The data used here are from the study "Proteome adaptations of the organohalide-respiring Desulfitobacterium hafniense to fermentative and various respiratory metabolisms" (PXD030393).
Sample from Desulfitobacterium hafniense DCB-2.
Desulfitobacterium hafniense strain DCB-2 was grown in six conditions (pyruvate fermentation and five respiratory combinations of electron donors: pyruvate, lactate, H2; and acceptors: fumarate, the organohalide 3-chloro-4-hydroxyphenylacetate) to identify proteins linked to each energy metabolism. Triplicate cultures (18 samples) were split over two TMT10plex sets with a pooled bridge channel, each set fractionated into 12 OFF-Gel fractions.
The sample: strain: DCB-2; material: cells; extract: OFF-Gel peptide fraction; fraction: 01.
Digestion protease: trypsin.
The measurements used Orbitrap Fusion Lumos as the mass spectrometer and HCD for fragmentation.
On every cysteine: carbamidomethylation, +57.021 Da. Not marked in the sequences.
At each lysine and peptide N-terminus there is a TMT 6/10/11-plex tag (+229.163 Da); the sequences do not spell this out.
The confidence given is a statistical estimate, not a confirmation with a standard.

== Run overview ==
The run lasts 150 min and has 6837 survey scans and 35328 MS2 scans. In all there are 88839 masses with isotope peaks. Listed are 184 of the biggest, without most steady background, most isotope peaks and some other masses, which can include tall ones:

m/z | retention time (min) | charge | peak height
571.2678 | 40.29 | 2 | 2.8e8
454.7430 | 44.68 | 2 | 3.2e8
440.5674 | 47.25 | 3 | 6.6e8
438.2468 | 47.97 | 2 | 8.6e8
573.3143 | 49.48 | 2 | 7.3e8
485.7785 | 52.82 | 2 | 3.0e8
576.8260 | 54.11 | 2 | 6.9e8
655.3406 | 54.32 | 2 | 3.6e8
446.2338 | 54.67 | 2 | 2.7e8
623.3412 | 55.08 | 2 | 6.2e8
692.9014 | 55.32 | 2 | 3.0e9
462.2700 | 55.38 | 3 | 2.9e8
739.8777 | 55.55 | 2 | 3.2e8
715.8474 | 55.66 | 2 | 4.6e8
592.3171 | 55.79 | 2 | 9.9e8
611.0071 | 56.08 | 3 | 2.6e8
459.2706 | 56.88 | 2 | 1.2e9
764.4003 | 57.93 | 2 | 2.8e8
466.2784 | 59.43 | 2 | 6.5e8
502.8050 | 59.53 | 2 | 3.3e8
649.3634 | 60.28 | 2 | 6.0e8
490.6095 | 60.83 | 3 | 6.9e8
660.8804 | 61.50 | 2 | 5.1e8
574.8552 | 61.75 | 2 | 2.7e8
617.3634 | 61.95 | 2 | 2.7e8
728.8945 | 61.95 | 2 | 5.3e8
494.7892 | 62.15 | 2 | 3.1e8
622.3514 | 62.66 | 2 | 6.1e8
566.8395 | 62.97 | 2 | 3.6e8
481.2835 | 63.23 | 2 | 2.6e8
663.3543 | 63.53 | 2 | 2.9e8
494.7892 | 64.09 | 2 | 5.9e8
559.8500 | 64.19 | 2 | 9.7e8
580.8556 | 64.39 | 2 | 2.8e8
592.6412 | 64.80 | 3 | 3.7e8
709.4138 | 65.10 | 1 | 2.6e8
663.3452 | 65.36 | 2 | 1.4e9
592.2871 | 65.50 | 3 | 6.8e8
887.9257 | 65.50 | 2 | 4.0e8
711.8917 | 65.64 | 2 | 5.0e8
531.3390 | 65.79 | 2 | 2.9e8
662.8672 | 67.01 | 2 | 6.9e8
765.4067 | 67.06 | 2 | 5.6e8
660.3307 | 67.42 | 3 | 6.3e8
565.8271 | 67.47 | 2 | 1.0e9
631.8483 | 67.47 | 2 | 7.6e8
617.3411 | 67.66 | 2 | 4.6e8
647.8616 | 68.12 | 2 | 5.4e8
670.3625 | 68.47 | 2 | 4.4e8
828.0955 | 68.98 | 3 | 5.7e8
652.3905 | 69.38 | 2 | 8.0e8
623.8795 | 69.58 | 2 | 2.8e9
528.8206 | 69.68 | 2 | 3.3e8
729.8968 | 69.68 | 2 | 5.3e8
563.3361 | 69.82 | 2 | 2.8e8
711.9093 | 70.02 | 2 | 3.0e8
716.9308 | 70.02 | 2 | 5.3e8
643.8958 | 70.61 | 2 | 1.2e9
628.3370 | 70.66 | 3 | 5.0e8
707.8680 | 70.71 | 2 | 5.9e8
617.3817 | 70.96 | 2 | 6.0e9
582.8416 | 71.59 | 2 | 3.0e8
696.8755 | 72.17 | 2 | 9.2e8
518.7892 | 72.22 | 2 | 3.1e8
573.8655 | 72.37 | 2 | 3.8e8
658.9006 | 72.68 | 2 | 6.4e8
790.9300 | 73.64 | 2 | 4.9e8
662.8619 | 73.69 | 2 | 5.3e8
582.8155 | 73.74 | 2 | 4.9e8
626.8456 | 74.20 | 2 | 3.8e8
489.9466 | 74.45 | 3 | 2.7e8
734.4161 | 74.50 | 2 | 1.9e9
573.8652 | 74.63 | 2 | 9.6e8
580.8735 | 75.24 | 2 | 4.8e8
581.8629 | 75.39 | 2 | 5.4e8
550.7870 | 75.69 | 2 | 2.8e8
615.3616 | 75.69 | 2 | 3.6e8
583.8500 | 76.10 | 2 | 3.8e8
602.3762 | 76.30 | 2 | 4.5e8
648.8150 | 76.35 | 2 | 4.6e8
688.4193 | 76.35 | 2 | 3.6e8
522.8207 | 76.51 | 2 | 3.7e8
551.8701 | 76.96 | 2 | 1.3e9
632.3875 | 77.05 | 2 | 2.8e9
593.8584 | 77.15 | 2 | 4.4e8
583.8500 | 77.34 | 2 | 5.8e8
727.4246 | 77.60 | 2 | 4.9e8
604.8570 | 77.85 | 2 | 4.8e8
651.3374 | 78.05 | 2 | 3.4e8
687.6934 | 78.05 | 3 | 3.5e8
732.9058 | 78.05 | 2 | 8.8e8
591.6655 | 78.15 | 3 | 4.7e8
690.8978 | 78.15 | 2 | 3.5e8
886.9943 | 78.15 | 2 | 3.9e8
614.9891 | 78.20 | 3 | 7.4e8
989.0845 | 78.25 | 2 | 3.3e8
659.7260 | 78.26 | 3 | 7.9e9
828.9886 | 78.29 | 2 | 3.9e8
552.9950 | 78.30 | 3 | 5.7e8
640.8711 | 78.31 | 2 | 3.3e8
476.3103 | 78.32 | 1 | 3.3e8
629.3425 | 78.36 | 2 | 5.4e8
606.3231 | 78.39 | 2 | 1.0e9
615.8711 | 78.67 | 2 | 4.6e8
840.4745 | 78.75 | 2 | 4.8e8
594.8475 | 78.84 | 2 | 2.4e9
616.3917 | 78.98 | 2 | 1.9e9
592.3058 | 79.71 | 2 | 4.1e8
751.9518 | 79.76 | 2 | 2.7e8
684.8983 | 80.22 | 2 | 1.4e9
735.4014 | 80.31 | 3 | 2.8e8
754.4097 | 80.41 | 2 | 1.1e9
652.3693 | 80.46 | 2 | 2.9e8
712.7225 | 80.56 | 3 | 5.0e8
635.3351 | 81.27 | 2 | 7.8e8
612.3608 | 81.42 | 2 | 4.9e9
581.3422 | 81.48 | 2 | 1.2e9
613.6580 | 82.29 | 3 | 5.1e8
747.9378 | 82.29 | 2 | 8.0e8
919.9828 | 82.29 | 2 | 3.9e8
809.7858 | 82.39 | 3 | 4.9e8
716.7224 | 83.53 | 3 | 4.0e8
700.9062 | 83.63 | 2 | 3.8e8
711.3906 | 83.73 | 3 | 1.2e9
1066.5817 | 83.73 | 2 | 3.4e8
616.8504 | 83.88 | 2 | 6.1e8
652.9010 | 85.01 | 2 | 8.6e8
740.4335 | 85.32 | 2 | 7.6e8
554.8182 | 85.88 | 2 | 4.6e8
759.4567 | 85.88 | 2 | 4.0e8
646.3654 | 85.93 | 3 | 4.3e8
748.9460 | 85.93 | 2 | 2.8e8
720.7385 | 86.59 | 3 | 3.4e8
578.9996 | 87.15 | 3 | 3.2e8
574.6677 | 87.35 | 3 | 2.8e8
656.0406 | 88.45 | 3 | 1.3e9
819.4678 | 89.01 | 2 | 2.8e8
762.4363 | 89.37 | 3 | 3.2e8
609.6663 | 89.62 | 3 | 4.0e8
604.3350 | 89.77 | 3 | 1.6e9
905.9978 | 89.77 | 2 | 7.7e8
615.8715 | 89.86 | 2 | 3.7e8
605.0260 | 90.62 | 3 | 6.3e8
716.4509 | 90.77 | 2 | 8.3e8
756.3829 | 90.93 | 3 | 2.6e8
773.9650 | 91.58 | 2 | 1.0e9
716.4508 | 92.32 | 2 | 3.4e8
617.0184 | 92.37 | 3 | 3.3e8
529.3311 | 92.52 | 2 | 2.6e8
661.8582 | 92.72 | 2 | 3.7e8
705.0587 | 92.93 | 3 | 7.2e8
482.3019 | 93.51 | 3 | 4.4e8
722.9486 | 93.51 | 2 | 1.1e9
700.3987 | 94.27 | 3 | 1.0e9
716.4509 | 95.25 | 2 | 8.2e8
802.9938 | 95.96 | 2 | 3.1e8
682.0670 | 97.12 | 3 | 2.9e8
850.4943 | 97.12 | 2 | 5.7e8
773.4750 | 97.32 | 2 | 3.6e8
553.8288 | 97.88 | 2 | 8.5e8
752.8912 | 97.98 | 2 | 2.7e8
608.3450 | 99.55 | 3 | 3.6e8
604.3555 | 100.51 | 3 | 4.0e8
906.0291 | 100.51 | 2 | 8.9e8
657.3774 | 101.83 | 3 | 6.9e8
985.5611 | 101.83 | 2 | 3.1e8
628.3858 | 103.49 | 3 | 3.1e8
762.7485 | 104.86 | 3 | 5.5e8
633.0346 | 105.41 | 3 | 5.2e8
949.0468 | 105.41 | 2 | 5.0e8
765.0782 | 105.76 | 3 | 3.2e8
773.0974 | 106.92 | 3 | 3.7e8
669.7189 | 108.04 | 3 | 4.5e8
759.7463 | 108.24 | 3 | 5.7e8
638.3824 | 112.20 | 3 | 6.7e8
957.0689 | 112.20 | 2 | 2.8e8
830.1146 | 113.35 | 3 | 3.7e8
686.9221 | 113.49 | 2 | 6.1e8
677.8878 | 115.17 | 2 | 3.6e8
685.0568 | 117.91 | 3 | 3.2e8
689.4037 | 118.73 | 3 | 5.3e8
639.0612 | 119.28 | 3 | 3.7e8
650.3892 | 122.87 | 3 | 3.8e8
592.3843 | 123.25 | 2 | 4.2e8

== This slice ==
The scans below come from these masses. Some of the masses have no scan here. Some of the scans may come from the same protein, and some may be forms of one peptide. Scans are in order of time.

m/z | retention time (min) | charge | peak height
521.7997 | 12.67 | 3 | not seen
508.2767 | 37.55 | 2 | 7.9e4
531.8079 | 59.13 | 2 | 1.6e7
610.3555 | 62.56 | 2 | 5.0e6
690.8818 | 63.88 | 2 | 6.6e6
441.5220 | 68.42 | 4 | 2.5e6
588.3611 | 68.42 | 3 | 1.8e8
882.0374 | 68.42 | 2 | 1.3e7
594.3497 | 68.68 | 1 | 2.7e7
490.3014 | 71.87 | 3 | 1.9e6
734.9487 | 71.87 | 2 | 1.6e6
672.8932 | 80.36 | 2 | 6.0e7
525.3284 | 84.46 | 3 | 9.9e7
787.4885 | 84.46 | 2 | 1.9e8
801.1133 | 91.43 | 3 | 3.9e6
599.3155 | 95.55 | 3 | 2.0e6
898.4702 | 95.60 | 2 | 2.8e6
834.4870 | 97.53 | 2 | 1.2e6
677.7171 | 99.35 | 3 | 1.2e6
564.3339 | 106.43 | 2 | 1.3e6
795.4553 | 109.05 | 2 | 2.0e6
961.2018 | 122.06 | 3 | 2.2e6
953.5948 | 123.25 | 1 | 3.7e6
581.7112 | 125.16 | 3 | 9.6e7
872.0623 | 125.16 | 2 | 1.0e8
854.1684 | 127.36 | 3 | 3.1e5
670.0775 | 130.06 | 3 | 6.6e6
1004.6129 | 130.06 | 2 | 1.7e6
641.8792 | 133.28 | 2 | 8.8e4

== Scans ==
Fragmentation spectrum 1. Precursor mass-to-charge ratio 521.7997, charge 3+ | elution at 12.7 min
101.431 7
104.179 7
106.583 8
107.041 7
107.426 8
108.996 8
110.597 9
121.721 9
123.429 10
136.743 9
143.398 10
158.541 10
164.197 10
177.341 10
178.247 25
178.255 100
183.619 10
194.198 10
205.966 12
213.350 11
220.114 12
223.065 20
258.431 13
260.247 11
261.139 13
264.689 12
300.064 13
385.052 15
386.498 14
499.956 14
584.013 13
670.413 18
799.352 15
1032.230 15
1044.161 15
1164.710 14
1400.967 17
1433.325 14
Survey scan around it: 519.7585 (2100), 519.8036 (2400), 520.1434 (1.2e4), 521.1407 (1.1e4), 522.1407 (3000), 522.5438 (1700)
Fragment matches: no ion series assigned
Top candidate: not identified

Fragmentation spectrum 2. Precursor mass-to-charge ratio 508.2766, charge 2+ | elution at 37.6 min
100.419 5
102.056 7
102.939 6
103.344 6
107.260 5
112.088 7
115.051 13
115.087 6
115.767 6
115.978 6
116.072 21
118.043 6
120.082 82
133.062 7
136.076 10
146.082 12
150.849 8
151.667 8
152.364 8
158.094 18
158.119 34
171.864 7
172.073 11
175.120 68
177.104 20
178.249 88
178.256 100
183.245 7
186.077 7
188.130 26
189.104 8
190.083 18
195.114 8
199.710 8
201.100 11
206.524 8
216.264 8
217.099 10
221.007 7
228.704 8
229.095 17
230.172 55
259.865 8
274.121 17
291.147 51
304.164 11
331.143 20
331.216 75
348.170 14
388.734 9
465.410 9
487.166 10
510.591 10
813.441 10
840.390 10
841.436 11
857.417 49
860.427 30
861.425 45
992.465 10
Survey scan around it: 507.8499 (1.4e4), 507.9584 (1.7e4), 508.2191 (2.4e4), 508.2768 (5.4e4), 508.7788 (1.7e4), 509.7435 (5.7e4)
Fragment matches: no ion series assigned
Top candidate: unknown

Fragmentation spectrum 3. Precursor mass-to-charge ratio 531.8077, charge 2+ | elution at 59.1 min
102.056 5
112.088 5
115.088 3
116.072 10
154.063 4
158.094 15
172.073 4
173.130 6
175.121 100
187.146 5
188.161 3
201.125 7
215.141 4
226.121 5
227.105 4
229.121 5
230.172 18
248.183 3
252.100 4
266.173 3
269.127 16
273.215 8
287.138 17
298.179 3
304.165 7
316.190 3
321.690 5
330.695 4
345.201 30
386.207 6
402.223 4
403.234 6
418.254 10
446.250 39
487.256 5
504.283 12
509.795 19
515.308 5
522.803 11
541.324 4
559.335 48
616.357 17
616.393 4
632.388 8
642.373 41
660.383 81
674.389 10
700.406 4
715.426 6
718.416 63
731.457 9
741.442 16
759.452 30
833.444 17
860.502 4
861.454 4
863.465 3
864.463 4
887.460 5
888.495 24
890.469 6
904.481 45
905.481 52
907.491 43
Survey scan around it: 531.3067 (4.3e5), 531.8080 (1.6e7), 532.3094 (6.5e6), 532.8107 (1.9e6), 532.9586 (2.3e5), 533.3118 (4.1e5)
Fragment matches: no ion series assigned
Top candidate: not identified

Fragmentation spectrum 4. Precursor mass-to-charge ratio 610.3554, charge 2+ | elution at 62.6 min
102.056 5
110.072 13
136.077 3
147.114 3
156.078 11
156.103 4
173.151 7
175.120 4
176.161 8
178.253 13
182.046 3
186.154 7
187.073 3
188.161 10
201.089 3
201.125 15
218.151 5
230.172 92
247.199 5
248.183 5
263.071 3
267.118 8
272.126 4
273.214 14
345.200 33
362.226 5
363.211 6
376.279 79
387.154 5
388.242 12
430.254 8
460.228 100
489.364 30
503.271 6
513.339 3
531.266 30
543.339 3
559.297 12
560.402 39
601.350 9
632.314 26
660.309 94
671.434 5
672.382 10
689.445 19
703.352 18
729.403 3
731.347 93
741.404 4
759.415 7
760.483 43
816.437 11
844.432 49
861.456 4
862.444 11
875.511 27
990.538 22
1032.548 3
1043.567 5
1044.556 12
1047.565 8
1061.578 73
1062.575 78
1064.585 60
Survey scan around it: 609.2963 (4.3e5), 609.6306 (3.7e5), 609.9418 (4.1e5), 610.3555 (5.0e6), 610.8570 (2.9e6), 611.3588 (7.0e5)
Fragment matches:
y1 +K 376.279
y2 +I 489.364
y3 +A 560.402
y4 +E 689.445
y5 +A 760.483
y6 +D 875.511
b1 +D 345.200
b2 +D 460.228
b3 +A 531.266
b4 +E 660.309
b5 +A 731.347
b6 +I 844.432
y4-H2O 671.434
a3 503.271
a4 632.314
a5 703.352
a6 816.437
parent-H2O(2+) 601.350
int DA 187.073
int AE 201.089
int AEA 272.126
int DAEA 387.154
imm. E 102.056
intact tag 230.172
Top candidate: DDAEAIK
Estimated probability: 99%
From: Large ribosomal subunit protein bL12 (rplL, B8G1V3)

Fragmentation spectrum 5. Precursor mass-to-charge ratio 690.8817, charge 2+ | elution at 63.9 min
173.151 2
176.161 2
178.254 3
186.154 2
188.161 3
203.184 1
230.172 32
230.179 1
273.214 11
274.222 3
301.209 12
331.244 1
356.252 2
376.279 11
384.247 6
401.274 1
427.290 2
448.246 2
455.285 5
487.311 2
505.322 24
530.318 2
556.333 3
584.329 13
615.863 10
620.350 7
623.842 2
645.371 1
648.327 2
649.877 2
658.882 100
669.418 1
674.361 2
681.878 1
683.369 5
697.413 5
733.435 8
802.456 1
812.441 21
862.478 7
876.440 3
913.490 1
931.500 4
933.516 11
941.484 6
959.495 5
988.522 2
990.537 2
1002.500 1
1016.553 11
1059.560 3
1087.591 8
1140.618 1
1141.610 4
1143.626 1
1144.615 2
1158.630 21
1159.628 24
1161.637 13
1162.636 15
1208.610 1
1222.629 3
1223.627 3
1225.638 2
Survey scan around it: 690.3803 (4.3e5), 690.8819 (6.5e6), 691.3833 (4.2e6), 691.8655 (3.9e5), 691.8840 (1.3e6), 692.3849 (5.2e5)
Fragment matches:
y1 +K 376.279
y2 +E 505.322
y3 +D 620.350
y4 +L 733.435
y5 +E 862.478
y6 +A 933.516
b1 +A 301.209
b2 +M(ox) 448.246
b4 +AE 648.327
b6 +LD 876.440
y2-H2O 487.311
y7-CH4SO 1016.553
b2-CH4SO 384.247
b3-CH4SO 455.285
b4-CH4SO 584.329
b5-CH4SO 697.413
b6-CH4SO 812.441
b7-CH4SO 941.484
a1 273.214
parent-CH4SO(2+) 658.882
parent-H2O(2+) 681.878
intact tag 230.172
Top candidate: AM(ox)AELDEK
Estimated probability: 99%
From: Cobalamin B12-binding domain protein (Dhaf_1605, B8FPC9)

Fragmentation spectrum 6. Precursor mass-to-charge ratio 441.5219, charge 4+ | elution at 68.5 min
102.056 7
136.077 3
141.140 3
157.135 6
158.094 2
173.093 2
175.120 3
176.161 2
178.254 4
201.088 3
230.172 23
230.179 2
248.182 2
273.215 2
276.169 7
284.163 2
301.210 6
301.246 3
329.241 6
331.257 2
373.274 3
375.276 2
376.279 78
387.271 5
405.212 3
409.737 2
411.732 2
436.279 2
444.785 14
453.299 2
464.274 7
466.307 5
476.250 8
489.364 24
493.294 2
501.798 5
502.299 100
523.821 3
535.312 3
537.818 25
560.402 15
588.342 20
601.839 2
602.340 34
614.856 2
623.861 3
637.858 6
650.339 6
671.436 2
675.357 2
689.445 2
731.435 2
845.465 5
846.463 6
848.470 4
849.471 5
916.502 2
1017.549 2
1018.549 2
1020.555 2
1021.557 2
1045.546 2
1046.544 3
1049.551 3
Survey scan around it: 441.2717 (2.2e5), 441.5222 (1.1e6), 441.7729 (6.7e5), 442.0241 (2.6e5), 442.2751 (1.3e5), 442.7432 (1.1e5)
Compared with scan 4, the neutral mass is about 543.36 Da heavier. The peaks in common include scan 4's y1, y2, y3 and y4.
Fragment matches:
y1 +K 376.279
y2 +I 489.364
y3 +A 560.402
y4 +E 689.445
b1 +V 329.241
b3(2+) +SK 387.271
b4(2+) +D 444.785
b5(2+) +D 502.299
b6(2+) +A 537.818
b7(2+) +E 602.340
b8(2+) +A 637.858
y4-H2O 671.436
b5-H2O(2+) 493.294
a1 301.246
int AE-CO 173.093
int AE 201.088
int SKDD 675.357
imm. E 102.056
intact tag 230.172
Top candidate: VSKDDAEAIK
Estimated probability: 99%
From: Large ribosomal subunit protein bL12 (rplL, B8G1V3)

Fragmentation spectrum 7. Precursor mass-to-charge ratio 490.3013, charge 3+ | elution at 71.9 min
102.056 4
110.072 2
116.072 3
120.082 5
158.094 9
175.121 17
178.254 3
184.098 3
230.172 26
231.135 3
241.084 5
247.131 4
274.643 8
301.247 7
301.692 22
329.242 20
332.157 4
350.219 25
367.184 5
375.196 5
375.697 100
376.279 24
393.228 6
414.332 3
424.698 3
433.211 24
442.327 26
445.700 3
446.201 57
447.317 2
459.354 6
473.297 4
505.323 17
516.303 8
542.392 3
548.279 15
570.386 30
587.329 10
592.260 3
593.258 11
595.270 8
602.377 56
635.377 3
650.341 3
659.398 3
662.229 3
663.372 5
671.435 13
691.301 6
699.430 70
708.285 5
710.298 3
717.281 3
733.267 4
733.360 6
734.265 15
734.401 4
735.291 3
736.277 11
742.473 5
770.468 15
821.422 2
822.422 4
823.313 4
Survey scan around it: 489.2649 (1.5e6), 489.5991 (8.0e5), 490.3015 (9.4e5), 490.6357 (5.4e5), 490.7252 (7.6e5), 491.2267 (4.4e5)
Fragment matches:
y1 +K 376.279
y2 +E 505.323
y3 +P 602.377
y3(2+) 301.692
y4(2+) +P 350.219
b1 +V 329.242
b2 +I 442.327
b3 +Q 570.386
b4 +E 699.430
b5 +A 770.468
a1 301.247
a2 414.332
a3 542.392
a4 671.435
a5 742.473
imm. E 102.056
intact tag 230.172
Top candidate: VIQEAPPEK
Estimated probability: 99%
From: Cobyrinate a,c-diamide synthase (cbiA, B8G244)

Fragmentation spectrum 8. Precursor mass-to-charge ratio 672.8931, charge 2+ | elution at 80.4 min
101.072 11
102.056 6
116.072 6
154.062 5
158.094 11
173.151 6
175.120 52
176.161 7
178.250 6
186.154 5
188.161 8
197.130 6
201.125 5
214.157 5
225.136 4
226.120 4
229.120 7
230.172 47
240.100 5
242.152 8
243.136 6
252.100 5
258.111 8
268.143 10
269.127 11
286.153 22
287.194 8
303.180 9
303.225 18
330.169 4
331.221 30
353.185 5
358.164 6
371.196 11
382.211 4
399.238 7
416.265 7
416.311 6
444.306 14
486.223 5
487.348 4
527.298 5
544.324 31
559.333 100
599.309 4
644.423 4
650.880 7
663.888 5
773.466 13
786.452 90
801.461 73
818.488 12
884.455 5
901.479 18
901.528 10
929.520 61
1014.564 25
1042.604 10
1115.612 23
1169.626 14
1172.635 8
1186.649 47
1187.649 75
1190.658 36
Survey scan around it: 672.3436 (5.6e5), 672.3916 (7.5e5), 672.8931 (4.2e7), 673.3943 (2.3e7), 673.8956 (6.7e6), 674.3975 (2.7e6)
Fragment matches:
y1 +R 175.120
y2 +Q 303.180
y3 +I 416.265
y4 +Q 544.324
y6 +LE 786.452
y7 +D 901.479
y8 +I 1014.564
b1 +T 331.221
b2 +I 444.306
b3 +D 559.333
b5 +LE 801.461
b6 +Q 929.520
b7 +I 1042.604
y1-NH3 158.094
y2-NH3 286.153
y3-NH3 399.238
y4-NH3 527.298
y7-NH3 884.455
a1 303.225
a2 416.311
a5 773.466
a6 901.528
parent-H2O(2+) 663.888
int ID-CO 201.125
int QI-CO 214.157
int ID 229.120
int EQ-H2O 240.100
int QI 242.152
int LE 243.136
int EQ 258.111
int LEQ-H2O 353.185
int DLE 358.164
int LEQ 371.196
int DLEQ 486.223
imm. Q 101.072
imm. E 102.056
intact tag 230.172
Top candidate: TIDLEQIQR
Estimated probability: 99%
From: Cobyrinate a,c-diamide synthase (cbiA, B8G244)

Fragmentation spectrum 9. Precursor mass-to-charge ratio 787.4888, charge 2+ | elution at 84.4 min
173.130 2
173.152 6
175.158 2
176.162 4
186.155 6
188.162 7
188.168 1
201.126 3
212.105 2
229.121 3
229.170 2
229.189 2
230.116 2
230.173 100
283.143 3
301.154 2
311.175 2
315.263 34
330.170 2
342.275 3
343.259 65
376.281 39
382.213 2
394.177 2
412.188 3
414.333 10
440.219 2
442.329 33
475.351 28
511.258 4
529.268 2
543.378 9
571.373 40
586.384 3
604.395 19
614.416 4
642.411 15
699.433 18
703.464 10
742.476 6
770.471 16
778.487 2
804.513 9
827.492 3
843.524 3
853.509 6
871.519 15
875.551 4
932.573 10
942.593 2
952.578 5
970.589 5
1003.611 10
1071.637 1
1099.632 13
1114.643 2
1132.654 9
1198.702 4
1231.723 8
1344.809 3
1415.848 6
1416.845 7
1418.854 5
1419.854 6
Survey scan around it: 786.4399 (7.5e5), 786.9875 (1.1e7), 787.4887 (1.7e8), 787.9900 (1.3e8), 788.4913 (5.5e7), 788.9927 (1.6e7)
Fragment matches:
y1 +K 376.281
y2 +V 475.351
y3 +E 604.395
y4 +V 703.464
y5 +T 804.513
y6 +A 875.551
y7 +G 932.573
y8 +A 1003.611
y9 +E 1132.654
y10 +V 1231.723
b1 +L 343.259
b2 +V 442.329
b3 +E 571.373
b4 +A 642.411
b5 +G 699.433
b6 +A 770.471
b7 +T 871.519
b8 +V 970.589
b9 +E 1099.632
b10 +V 1198.702
y3-H2O 586.384
y9-H2O 1114.643
b7-H2O 853.509
b8-H2O 952.578
a1 315.263
a2 414.333
a3 543.378
a4 614.416
a6 742.476
a7 843.524
a8 942.593
a9 1071.637
parent-H2O(2+) 778.487
int TV-CO 173.130
int TV 201.126
int GAT-H2O 212.105
int VE 229.121
int GAT 230.116
int AGAT 301.154
int TVE 330.170
intact tag 230.173
Top candidate: LVEAGATVEVK
Estimated probability: 99%
From: Large ribosomal subunit protein bL12 (rplL, B8G1V3)

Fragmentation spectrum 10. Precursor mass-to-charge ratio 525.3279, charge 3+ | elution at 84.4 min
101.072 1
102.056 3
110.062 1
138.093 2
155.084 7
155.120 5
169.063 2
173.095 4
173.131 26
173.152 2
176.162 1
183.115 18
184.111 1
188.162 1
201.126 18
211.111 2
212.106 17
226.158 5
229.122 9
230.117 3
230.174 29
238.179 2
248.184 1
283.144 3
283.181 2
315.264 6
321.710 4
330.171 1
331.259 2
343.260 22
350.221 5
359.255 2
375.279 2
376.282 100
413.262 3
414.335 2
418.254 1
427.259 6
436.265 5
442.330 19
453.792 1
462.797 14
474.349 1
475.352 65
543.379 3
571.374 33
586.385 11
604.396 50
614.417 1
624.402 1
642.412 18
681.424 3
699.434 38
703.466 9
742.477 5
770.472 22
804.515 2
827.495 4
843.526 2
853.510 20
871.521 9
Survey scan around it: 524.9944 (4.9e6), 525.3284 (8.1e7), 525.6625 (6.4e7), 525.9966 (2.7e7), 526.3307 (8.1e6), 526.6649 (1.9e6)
The same neutral mass as scan 9, at another charge and at about the same time. The peaks in common include that scan's b5, b6, b7, y1, y2, y3, y4 and y5.
Fragment matches:
y1 +K 376.282
y2 +V 475.352
y2(2+) 238.179
y3 +E 604.396
y4 +V 703.466
y5 +T 804.515
b1 +L 343.260
b2 +V 442.330
b3 +E 571.374
b4 +A 642.412
b5 +G 699.434
b6 +A 770.472
b7 +T 871.521
y1-NH3 359.255
y3-H2O 586.385
b4-H2O 624.402
b5-H2O 681.424
b7-H2O 853.510
a1 315.264
a2 414.335
a3 543.379
a4 614.417
a6 742.477
a7 843.526
int AT-H2O 155.084
int AT 173.095
int TV-CO 173.131
int TV-H2O 183.115
int TV 201.126
int VE-H2O 211.111
int GAT-H2O 212.106
int VE 229.122
int GAT 230.117
int TVE 330.171
imm. E 102.056
intact tag 230.174
Top candidate: LVEAGATVEVK
Estimated probability: 99%
From: Large ribosomal subunit protein bL12 (rplL, B8G1V3)

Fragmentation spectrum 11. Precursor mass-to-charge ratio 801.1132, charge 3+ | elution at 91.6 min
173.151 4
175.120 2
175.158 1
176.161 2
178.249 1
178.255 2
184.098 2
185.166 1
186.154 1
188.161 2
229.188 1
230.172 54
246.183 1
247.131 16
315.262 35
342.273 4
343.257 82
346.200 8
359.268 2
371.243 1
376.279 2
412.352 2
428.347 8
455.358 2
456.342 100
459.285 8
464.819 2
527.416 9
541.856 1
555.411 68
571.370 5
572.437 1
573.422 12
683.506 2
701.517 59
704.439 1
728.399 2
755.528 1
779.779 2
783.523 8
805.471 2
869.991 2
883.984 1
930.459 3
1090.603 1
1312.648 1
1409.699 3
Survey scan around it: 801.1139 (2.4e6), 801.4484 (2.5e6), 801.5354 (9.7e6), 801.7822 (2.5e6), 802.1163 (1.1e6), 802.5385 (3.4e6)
Fragment matches:
y1 +R 175.120
b1 +I 343.257
b2 +L 456.342
b3 +D 571.370
b4(2+) +K 464.819
b6(2+) +PG 541.856
b9(2+) +PLD 704.439
b11(2+) +SD 805.471
b12(2+) +E 869.991
y3-CH4SO 371.243
y6-CH4SO 728.399
y8-CH4SO 930.459
y12-CH4SO 1312.648
y13-CH4SO 1409.699
a1 315.262
a2 428.347
parent-CH4SO(3+) 779.779
intact tag 230.172
Top candidate: ILDKPGPLDSDEVEM(ox)IR
Estimated probability: 99%
From: Metal dependent phosphohydrolase (Dhaf_4392, B8FVJ5)

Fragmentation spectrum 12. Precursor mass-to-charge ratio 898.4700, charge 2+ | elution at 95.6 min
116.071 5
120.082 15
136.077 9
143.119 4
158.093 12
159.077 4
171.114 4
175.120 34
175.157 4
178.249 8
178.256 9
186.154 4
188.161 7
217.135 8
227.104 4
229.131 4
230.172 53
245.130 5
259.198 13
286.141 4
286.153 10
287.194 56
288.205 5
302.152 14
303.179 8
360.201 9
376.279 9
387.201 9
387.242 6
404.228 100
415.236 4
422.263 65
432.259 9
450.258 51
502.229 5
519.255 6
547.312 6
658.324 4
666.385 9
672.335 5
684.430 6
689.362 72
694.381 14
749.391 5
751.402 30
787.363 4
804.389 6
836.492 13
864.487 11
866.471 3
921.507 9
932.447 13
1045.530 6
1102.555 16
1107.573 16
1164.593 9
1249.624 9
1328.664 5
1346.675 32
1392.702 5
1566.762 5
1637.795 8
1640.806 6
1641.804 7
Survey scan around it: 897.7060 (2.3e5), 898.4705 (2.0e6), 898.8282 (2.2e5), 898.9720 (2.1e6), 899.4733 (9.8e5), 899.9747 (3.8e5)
Fragment matches:
y1 +R 175.120
y3 +GA 303.179
y4 +T 404.228
y5 +D 519.255
y7 +GL 689.362
y8 +D 804.389
y10 +GA 932.447
y11 +I 1045.530
y12 +G 1102.555
y13 +F 1249.624
y14 +P 1346.675
b1 +G 287.194
b2 +Y 450.258
b3 +P 547.312
b4 +F 694.381
b5 +G 751.402
b6 +I 864.487
b7 +G 921.507
b9 +AD 1107.573
b10 +G 1164.593
b12 +LD 1392.702
y1-NH3 158.093
y2-NH3 229.131
y3-NH3 286.153
y4-NH3 387.201
y5-NH3 502.229
y7-NH3 672.335
y8-NH3 787.363
y14-H2O 1328.664
a1 259.198
a2 422.263
a4 666.385
a6 836.492
int GI-CO 143.119
int TG 159.077
int GI 171.114
int PF-CO 217.135
int PF 245.130
int DGL 286.141
int PFG 302.152
int PFGI 415.236
imm. F 120.082
imm. Y 136.077
intact tag 230.172
Top candidate: GYPFGIGADGLDTGAR
Estimated probability: 99%
From: Metal dependent phosphohydrolase (Dhaf_4392, B8FVJ5)

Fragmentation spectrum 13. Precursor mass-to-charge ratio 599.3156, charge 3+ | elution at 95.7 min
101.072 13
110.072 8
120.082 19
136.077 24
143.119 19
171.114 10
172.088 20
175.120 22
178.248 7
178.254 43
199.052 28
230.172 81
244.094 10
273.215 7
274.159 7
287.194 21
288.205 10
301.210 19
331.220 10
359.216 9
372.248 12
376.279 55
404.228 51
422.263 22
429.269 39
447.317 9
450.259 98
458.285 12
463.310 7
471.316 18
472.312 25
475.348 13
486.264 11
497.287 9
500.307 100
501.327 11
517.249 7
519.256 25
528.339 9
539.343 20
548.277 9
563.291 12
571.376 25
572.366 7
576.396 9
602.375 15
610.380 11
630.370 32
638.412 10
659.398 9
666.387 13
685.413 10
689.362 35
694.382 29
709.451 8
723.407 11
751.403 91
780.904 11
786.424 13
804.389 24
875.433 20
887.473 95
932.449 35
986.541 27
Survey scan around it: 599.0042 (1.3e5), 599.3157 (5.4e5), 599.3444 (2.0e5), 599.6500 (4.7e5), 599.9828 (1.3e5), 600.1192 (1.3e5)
Same neutral mass as scan 12, in a different charge state and at about the same time. Shared peaks include that scan's b4, b5, y1, y4, y5, y7, y8 and y10.
Fragment matches:
y1 +R 175.120
y4 +TGA 404.228
y5 +D 519.256
y7 +GL 689.362
y8 +D 804.389
y9 +A 875.433
y10 +G 932.449
b1 +G 287.194
b2 +Y 450.259
b4 +PF 694.382
b5 +G 751.403
a2 422.263
a4 666.387
a5 723.407
int GAD 244.094
imm. F 120.082
imm. Y 136.077
intact tag 230.172
Top candidate: GYPFGIGADGLDTGAR
Estimated probability: 99%
From: Metal dependent phosphohydrolase (Dhaf_4392, B8FVJ5)

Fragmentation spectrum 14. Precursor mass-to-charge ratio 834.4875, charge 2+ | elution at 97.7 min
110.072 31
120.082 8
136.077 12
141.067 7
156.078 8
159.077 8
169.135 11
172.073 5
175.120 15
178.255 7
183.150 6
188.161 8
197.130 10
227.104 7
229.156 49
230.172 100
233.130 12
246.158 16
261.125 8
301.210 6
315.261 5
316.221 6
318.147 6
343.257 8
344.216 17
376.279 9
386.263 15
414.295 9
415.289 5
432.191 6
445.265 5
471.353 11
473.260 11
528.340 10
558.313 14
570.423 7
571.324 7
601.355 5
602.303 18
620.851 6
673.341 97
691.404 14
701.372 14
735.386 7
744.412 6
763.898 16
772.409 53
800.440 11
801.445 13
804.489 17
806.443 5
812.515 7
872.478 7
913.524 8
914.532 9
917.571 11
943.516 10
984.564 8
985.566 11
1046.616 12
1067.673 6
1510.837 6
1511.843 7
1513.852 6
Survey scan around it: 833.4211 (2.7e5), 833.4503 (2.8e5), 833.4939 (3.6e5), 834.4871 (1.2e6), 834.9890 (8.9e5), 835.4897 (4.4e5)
Fragment matches:
y1 +R 175.120
y2 +A 246.158
y5 +PVE 571.324
b1 +N 344.216
b2 +E 473.260
b3 +E 602.303
b4 +V 701.372
b5 +V 800.440
b6 +L 913.524
b7 +A 984.564
a1 316.221
a2 445.265
intact tag 230.172
b6 iso1 914.532
Top candidate: NEEVVLALPVEAR
Estimated probability: 99%
From: Transcriptional regulator, CdaR (Dhaf_4574, B8FWS7)

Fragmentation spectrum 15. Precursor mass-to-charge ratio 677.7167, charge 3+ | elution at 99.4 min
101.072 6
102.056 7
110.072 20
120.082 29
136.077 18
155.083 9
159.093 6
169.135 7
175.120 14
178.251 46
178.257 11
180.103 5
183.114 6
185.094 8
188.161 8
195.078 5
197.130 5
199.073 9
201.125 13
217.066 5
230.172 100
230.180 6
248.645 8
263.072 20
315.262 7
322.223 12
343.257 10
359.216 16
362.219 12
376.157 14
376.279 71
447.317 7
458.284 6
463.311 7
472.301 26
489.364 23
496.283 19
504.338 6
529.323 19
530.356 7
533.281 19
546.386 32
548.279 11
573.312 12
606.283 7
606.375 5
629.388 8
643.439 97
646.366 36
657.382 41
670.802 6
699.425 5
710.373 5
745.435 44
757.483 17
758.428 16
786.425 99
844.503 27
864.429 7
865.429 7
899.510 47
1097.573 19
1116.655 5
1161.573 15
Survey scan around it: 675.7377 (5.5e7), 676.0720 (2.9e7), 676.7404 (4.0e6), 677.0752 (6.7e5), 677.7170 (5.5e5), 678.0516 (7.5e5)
Fragment matches:
y1 +K 376.279
y2 +I 489.364
y3 +G 546.386
y4 +P 643.439
y4(2+) 322.223
y5 +N 757.483
b1 +E 359.216
b2 +I 472.301
b3 +G 529.323
b4 +Q 657.382
b5 +E 786.425
b6 +L 899.510
b8 +M(ox)D 1161.573
b8-CH4SO 1097.573
a4 629.388
a5 758.428
int PG 155.083
int M(ox)D 263.072
int LM(ox)D 376.157
imm. Q 101.072
imm. E 102.056
intact tag 230.172
Top candidate: EIGQELM(ox)DLNPGIK
Estimated probability: 99%
From: Putative 2-succinyl-6-hydroxy-2,4-cyclohexadiene-1-carboxylate synthase (menH, B8FTY9)

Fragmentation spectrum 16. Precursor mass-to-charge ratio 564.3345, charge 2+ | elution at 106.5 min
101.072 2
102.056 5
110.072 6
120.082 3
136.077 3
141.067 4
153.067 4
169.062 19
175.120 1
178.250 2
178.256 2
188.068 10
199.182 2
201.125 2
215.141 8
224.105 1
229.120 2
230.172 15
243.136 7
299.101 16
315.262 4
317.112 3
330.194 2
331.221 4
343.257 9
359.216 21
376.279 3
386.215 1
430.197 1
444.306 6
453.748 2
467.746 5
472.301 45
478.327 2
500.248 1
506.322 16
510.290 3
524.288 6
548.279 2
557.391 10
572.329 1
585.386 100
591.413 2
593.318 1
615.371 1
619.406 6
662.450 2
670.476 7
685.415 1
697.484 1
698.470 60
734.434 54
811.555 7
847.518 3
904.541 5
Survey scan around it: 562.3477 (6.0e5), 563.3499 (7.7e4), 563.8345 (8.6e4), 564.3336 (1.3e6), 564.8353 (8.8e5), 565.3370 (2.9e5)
Fragment matches: no ion series assigned
Top candidate: none found

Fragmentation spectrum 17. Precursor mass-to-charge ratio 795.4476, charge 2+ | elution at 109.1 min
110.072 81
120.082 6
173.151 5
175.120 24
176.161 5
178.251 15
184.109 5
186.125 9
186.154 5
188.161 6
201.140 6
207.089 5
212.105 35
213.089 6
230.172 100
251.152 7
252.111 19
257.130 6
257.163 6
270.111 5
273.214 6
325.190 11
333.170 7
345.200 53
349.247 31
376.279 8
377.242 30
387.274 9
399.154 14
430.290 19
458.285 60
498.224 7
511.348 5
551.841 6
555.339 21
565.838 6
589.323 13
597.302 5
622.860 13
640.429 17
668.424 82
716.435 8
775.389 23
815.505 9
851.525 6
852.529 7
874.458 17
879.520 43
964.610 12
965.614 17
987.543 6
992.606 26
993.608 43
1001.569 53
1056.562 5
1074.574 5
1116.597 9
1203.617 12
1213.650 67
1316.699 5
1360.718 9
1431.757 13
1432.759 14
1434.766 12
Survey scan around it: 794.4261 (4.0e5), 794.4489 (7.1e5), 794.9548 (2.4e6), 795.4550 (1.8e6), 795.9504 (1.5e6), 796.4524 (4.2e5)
Fragment matches:
y1 +R 175.120
y3 +IV 387.274
y6 +LSE 716.435
y7 +V 815.505
y9 +GE 1001.569
y10 +D 1116.597
y11 +P 1213.650
b1 +F 377.242
b3 +PD 589.323
b5 +GE 775.389
b6 +V 874.458
b7 +L 987.543
b8 +S 1074.574
b9 +E 1203.617
b10 +I 1316.699
y2-NH3 257.163
b8-H2O 1056.562
a1 349.247
int PDG 270.111
int PDGE 399.154
int PDGEV 498.224
imm. F 120.082
intact tag 230.172
Top candidate: FPDGEVLSEIVR
Estimated probability: 99%
From: Metal dependent phosphohydrolase (Dhaf_4392, B8FVJ5)

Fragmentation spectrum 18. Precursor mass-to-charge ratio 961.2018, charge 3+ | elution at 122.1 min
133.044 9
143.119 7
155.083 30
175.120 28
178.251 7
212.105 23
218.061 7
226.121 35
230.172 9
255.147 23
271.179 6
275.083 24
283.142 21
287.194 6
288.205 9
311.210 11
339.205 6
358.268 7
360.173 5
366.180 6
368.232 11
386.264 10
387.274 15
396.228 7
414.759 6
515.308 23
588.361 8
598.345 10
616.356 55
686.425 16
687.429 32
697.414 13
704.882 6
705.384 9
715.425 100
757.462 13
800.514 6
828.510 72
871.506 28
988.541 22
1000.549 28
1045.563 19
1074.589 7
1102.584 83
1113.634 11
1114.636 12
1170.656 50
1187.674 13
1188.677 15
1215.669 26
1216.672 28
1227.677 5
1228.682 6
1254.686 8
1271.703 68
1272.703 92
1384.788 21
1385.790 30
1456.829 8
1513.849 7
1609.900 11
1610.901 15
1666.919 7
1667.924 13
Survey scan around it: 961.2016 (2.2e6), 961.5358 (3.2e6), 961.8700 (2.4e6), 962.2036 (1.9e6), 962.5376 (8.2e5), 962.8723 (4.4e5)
Fragment matches:
y1 +R 175.120
y2 +L 288.205
y3 +V 387.274
y6 +GIE 686.425
y7 +A 757.462
y8 +N 871.506
y9 +E 1000.549
y10 +L 1113.634
y11 +G 1170.656
y12 +T 1271.703
y13 +I 1384.788
y16 +PGA 1609.900
y17 +G 1666.919
b1 +G 287.194
b2 +V 386.264
b3 +E 515.308
b4 +T 616.356
b5 +V 715.425
b6 +I 828.510
b7 +C 988.541
b8 +G 1045.563
b9 +G 1102.584
b10 +I 1215.669
b15 1610.901
y2-NH3 271.179
b4-H2O 598.345
b5-H2O 697.414
b11-H2O 1254.686
a2 358.268
a4 588.361
a5 687.429
a6 800.514
a9 1074.589
a10 1187.674
int GP 155.083
int GPG 212.105
int CG 218.061
int PGA 226.121
int CGG 275.083
int GPGA 283.142
int PGAI 339.205
imm. C(cam) 133.044
intact tag 230.172
y10 iso1 1114.636
a10 iso1 1188.677
b10 iso1 1216.672
y12 iso1 1272.703
y13 iso1 1385.790
y17 iso1 1667.924
Top candidate: GVETVICGGIGPGAITGLENAGIEVLR
Estimated probability: 99%
From: Dinitrogenase iron-molybdenum cofactor biosynthesis protein (Dhaf_2758, B8FWH1)

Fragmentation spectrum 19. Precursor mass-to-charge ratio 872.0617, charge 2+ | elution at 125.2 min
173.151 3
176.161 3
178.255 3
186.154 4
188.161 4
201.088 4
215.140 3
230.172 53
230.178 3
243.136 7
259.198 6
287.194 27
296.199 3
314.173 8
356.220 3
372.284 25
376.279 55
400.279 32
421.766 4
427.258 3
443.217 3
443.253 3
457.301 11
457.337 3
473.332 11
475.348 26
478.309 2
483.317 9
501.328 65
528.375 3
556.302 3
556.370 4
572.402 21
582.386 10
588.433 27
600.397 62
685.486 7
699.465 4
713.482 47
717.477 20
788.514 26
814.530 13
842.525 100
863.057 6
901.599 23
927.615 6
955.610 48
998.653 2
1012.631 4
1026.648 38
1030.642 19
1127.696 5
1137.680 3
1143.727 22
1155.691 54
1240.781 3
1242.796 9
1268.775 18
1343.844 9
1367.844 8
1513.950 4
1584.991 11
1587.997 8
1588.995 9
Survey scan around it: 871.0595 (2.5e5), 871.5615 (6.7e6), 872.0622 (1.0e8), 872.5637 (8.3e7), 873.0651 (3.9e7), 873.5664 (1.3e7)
Fragment matches:
y1 +K 376.279
y2 +V 475.348
y3 +L 588.433
y4 +E 717.477
y5 +A 788.514
y6 +L 901.599
y7 +E 1030.642
y8 +L 1143.727
y9 +V 1242.796
y10 +T 1343.844
b1 +G 287.194
b2 +L 400.279
b3 +T 501.328
b4 +V 600.397
b5 +L 713.482
b6 +E 842.525
b7 +L 955.610
b8 +A 1026.648
b9 +E 1155.691
b10 +L 1268.775
b11 +V 1367.844
y2-H2O 457.337
y4-H2O 699.465
y7-H2O 1012.631
b3-H2O 483.317
b4-H2O 582.386
b9-H2O 1137.680
a1 259.198
a2 372.284
a3 473.332
a4 572.402
a5 685.486
a6 814.530
a7 927.615
a8 998.653
a9 1127.696
a10 1240.781
parent-H2O(2+) 863.057
int AE 201.088
int LT 215.140
int LE 243.136
int ELA 314.173
int LEL 356.220
int LELA 427.258
int ELAE 443.217
int TVLE 443.253
intact tag 230.172
Top candidate: GLTVLELAELVK
Estimated probability: 99%
From: Large ribosomal subunit protein bL12 (rplL, B8G1V3)

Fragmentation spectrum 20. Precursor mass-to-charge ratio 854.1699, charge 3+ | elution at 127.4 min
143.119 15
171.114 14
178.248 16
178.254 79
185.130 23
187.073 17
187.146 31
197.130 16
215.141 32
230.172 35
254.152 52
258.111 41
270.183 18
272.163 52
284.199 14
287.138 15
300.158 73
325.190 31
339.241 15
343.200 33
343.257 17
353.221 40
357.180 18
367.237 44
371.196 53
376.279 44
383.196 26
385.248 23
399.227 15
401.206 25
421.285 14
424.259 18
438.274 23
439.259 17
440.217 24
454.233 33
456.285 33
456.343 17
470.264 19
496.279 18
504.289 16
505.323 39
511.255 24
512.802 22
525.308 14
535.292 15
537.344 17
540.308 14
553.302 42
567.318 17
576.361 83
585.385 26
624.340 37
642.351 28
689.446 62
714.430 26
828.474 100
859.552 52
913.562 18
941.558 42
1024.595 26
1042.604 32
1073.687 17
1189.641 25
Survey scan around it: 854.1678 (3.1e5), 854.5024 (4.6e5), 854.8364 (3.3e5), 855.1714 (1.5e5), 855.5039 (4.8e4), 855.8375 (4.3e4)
Fragment matches:
y1 +K 376.279
y2 +E 505.323
y3 +A 576.361
y4 +I 689.446
y6 +GL 859.552
y8 +TL 1073.687
y8(2+) 537.344
b1 +L 343.257
b2 +I 456.343
b3 +E 585.385
b4 +E 714.430
b5 +N 828.474
b6 +I 941.558
b7 +T 1042.604
b8 +M(ox) 1189.641
b7-H2O 1024.595
a6 913.562
int TLG-H2O 254.152
int TLG 272.163
int LGL 284.199
int GQT 287.138
int QTL-H2O 325.190
int QTL 343.200
int ENI 357.180
int TLGL 385.248
intact tag 230.172
Top candidate: LIEENITM(ox)IGQTLGLIAEK
Estimated probability: 99%
From: Uncharacterized protein (Dhaf_3172, B8G1E2)

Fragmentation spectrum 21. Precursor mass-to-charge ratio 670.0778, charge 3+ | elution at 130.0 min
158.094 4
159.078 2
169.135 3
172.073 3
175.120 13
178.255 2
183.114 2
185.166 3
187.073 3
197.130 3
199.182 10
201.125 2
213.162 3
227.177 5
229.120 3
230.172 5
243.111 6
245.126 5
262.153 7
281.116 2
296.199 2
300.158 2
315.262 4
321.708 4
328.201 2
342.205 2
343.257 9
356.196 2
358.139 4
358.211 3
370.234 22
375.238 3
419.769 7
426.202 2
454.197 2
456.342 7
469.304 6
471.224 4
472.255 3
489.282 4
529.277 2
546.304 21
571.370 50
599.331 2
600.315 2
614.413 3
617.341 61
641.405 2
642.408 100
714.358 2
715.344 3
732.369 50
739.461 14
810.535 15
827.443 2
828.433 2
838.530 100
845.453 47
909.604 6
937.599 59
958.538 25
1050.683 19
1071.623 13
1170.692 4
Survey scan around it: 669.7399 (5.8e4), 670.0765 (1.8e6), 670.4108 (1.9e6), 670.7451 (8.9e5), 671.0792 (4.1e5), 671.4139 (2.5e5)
Fragment matches:
y1 +R 175.120
y2 +S 262.153
y3 +L 375.238
y4 +N 489.282
y5 +G 546.304
y6 +A 617.341
y7 +D 732.369
y8 +L 845.453
y9 +I 958.538
y10 +L 1071.623
y11 +V 1170.692
b1 +L 343.257
b2 +L 456.342
b3 +D 571.370
b4 +A 642.408
b5 +P 739.461
b6 +V 838.530
b7 +V 937.599
b8 +L 1050.683
y1-NH3 158.094
y2-NH3 245.126
y3-NH3 358.211
y4-NH3 472.255
y5-NH3 529.277
y6-H2O 599.331
y6-NH3 600.315
y7-H2O 714.358
y7-NH3 715.344
y8-H2O 827.443
y8-NH3 828.433
a1 315.262
a4 614.413
a6 810.535
a7 909.604
int DA-CO 159.078
int PV-CO 169.135
int GN 172.073
int LS-H2O 183.114
int VL-CO 185.166
int DA 187.073
int PV 197.130
int LI-CO 199.182
int LS 201.125
int VL 213.162
int LI 227.177
int LD 229.120
int AGN 243.111
int PVV 296.199
int LDA 300.158
int ILD 342.205
int AGNL 356.196
int DAGN 358.139
intact tag 230.172
Top candidate: LLDAPVVLILDAGNLSR
Estimated probability: 99%
From: Cobyrinate a,c-diamide synthase (cbiA, B8G244)

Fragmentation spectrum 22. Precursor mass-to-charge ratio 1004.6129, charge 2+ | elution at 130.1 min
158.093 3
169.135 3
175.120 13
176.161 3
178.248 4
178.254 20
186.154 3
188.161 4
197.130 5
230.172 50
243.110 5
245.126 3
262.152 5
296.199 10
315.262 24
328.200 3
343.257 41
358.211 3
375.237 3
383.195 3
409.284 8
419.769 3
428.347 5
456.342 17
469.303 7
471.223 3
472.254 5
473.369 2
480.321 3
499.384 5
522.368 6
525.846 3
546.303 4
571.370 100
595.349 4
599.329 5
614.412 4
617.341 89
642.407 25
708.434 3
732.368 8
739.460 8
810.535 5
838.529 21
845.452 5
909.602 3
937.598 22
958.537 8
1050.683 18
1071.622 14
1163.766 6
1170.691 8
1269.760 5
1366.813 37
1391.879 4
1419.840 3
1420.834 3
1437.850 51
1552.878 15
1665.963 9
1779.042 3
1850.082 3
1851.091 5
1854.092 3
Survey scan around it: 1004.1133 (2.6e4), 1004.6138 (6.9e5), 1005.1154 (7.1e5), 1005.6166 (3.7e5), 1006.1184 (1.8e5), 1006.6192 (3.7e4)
The same neutral mass as scan 21, in a different charge state and at about the same time. Shared peaks include that scan's y3, y5, y6, y7, y8, y9, y10 and y11.
Fragment matches:
y1 +R 175.120
y2 +S 262.152
y3 +L 375.237
y5 +GN 546.303
y6 +A 617.341
y7 +D 732.368
y8 +L 845.452
y9 +I 958.537
y10 +L 1071.622
y11 +V 1170.691
y12 +V 1269.760
y13 +P 1366.813
y14 +A 1437.850
y15 +D 1552.878
y16 +L 1665.963
b1 +L 343.257
b2 +L 456.342
b3 +D 571.370
b4 +A 642.407
b5 +P 739.460
b6 +V 838.529
b7 +V 937.598
b8 +L 1050.683
b9 +I 1163.766
b11 +LD 1391.879
y1-NH3 158.093
y2-NH3 245.126
y3-NH3 358.211
y4-NH3 472.254
y6-H2O 599.329
y14-H2O 1419.840
y14-NH3 1420.834
a1 315.262
a2 428.347
a4 614.412
a6 810.535
a7 909.602
int PV-CO 169.135
int PV 197.130
int AGN 243.110
int PVV 296.199
int DAPV 383.195
int PVVL 409.284
int PVVLI 522.368
intact tag 230.172
Top candidate: LLDAPVVLILDAGNLSR
Estimated probability: 99%
From: Cobyrinate a,c-diamide synthase (cbiA, B8G244)

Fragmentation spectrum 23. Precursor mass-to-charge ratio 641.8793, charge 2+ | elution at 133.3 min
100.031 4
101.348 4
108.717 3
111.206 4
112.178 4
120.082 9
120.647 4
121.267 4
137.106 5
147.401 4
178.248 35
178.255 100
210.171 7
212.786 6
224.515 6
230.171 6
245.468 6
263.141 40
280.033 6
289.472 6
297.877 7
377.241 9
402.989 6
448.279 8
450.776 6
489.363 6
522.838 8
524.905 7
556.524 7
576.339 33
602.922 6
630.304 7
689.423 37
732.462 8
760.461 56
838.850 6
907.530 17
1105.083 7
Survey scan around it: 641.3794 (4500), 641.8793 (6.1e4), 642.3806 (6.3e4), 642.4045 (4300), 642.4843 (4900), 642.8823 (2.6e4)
Fragment matches:
y2 +PF 263.141
b1 +F 377.241
b2 +A 448.279
b3 +Q 576.339
b4 +L 689.423
b5 +A 760.461
b6 +F 907.530
a5 732.462
imm. F 120.082
intact tag 230.171
Top candidate: FAQLAFIPF
Estimated probability: 99%
From: Inner membrane component domain-containing protein (Dhaf_2585, B8FVA3)

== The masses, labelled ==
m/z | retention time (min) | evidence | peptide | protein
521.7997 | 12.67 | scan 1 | unassigned | -
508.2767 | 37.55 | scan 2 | unassigned | -
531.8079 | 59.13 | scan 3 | unassigned | -
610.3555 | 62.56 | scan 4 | DDAEAIK | rplL
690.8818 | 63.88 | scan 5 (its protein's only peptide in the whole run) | AM(ox)AELDEK | Cobalamin B12-binding domain protein (B8FPC9) (rests on one peptide)
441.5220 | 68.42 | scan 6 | VSKDDAEAIK | rplL
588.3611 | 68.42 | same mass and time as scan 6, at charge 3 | VSKDDAEAIK | rplL
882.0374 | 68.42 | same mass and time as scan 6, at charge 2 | VSKDDAEAIK | rplL
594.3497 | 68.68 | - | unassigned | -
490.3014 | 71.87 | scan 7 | VIQEAPPEK | cbiA
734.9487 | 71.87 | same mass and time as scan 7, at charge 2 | VIQEAPPEK | cbiA
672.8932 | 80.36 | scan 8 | TIDLEQIQR | cbiA
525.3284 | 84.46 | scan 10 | LVEAGATVEVK | rplL
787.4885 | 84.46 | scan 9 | LVEAGATVEVK | rplL
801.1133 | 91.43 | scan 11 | ILDKPGPLDSDEVEM(ox)IR | Metal dependent phosphohydrolase (B8FVJ5)
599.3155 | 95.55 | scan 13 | GYPFGIGADGLDTGAR | Metal dependent phosphohydrolase (B8FVJ5)
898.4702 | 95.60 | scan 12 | GYPFGIGADGLDTGAR | Metal dependent phosphohydrolase (B8FVJ5)
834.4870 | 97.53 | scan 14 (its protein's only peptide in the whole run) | NEEVVLALPVEAR | Transcriptional regulator, CdaR (B8FWS7) (rests on one peptide)
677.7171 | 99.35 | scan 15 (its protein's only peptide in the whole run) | EIGQELM(ox)DLNPGIK | menH (rests on one peptide)
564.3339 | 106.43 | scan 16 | unassigned | -
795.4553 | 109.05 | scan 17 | FPDGEVLSEIVR | Metal dependent phosphohydrolase (B8FVJ5)
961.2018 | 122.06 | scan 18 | GVETVICGGIGPGAITGLENAGIEVLR | Dinitrogenase iron-molybdenum cofactor biosynthesis protein (B8FWH1)
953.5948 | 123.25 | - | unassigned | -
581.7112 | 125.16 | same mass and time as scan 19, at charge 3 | GLTVLELAELVK | rplL
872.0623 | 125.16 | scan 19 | GLTVLELAELVK | rplL
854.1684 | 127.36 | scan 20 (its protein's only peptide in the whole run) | LIEENITM(ox)IGQTLGLIAEK | Uncharacterized protein (B8G1E2) (rests on one peptide)
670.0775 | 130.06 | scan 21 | LLDAPVVLILDAGNLSR | cbiA
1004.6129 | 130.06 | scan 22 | LLDAPVVLILDAGNLSR | cbiA
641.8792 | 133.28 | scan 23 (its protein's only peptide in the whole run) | FAQLAFIPF | Inner membrane component domain-containing protein (B8FVA3) (rests on one peptide)

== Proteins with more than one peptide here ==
- Scans 4, 6, 9, 10 and 19: 4 peptides of Large ribosomal subunit protein bL12 (rplL, B8G1V3). These scans cover residues 13-24, 102-111 and 114-124 of its 124 residues.
- Scans 7, 8, 21 and 22: 3 peptides of Cobyrinate a,c-diamide synthase (cbiA, B8G244). These scans cover residues 113-129, 217-225 and 231-239 of its 488 residues.
- Scans 11, 12, 13 and 17: 3 peptides of Metal dependent phosphohydrolase (Dhaf_4392, B8FVJ5). These scans cover residues 103-114, 291-307 and 341-356 of its 407 residues.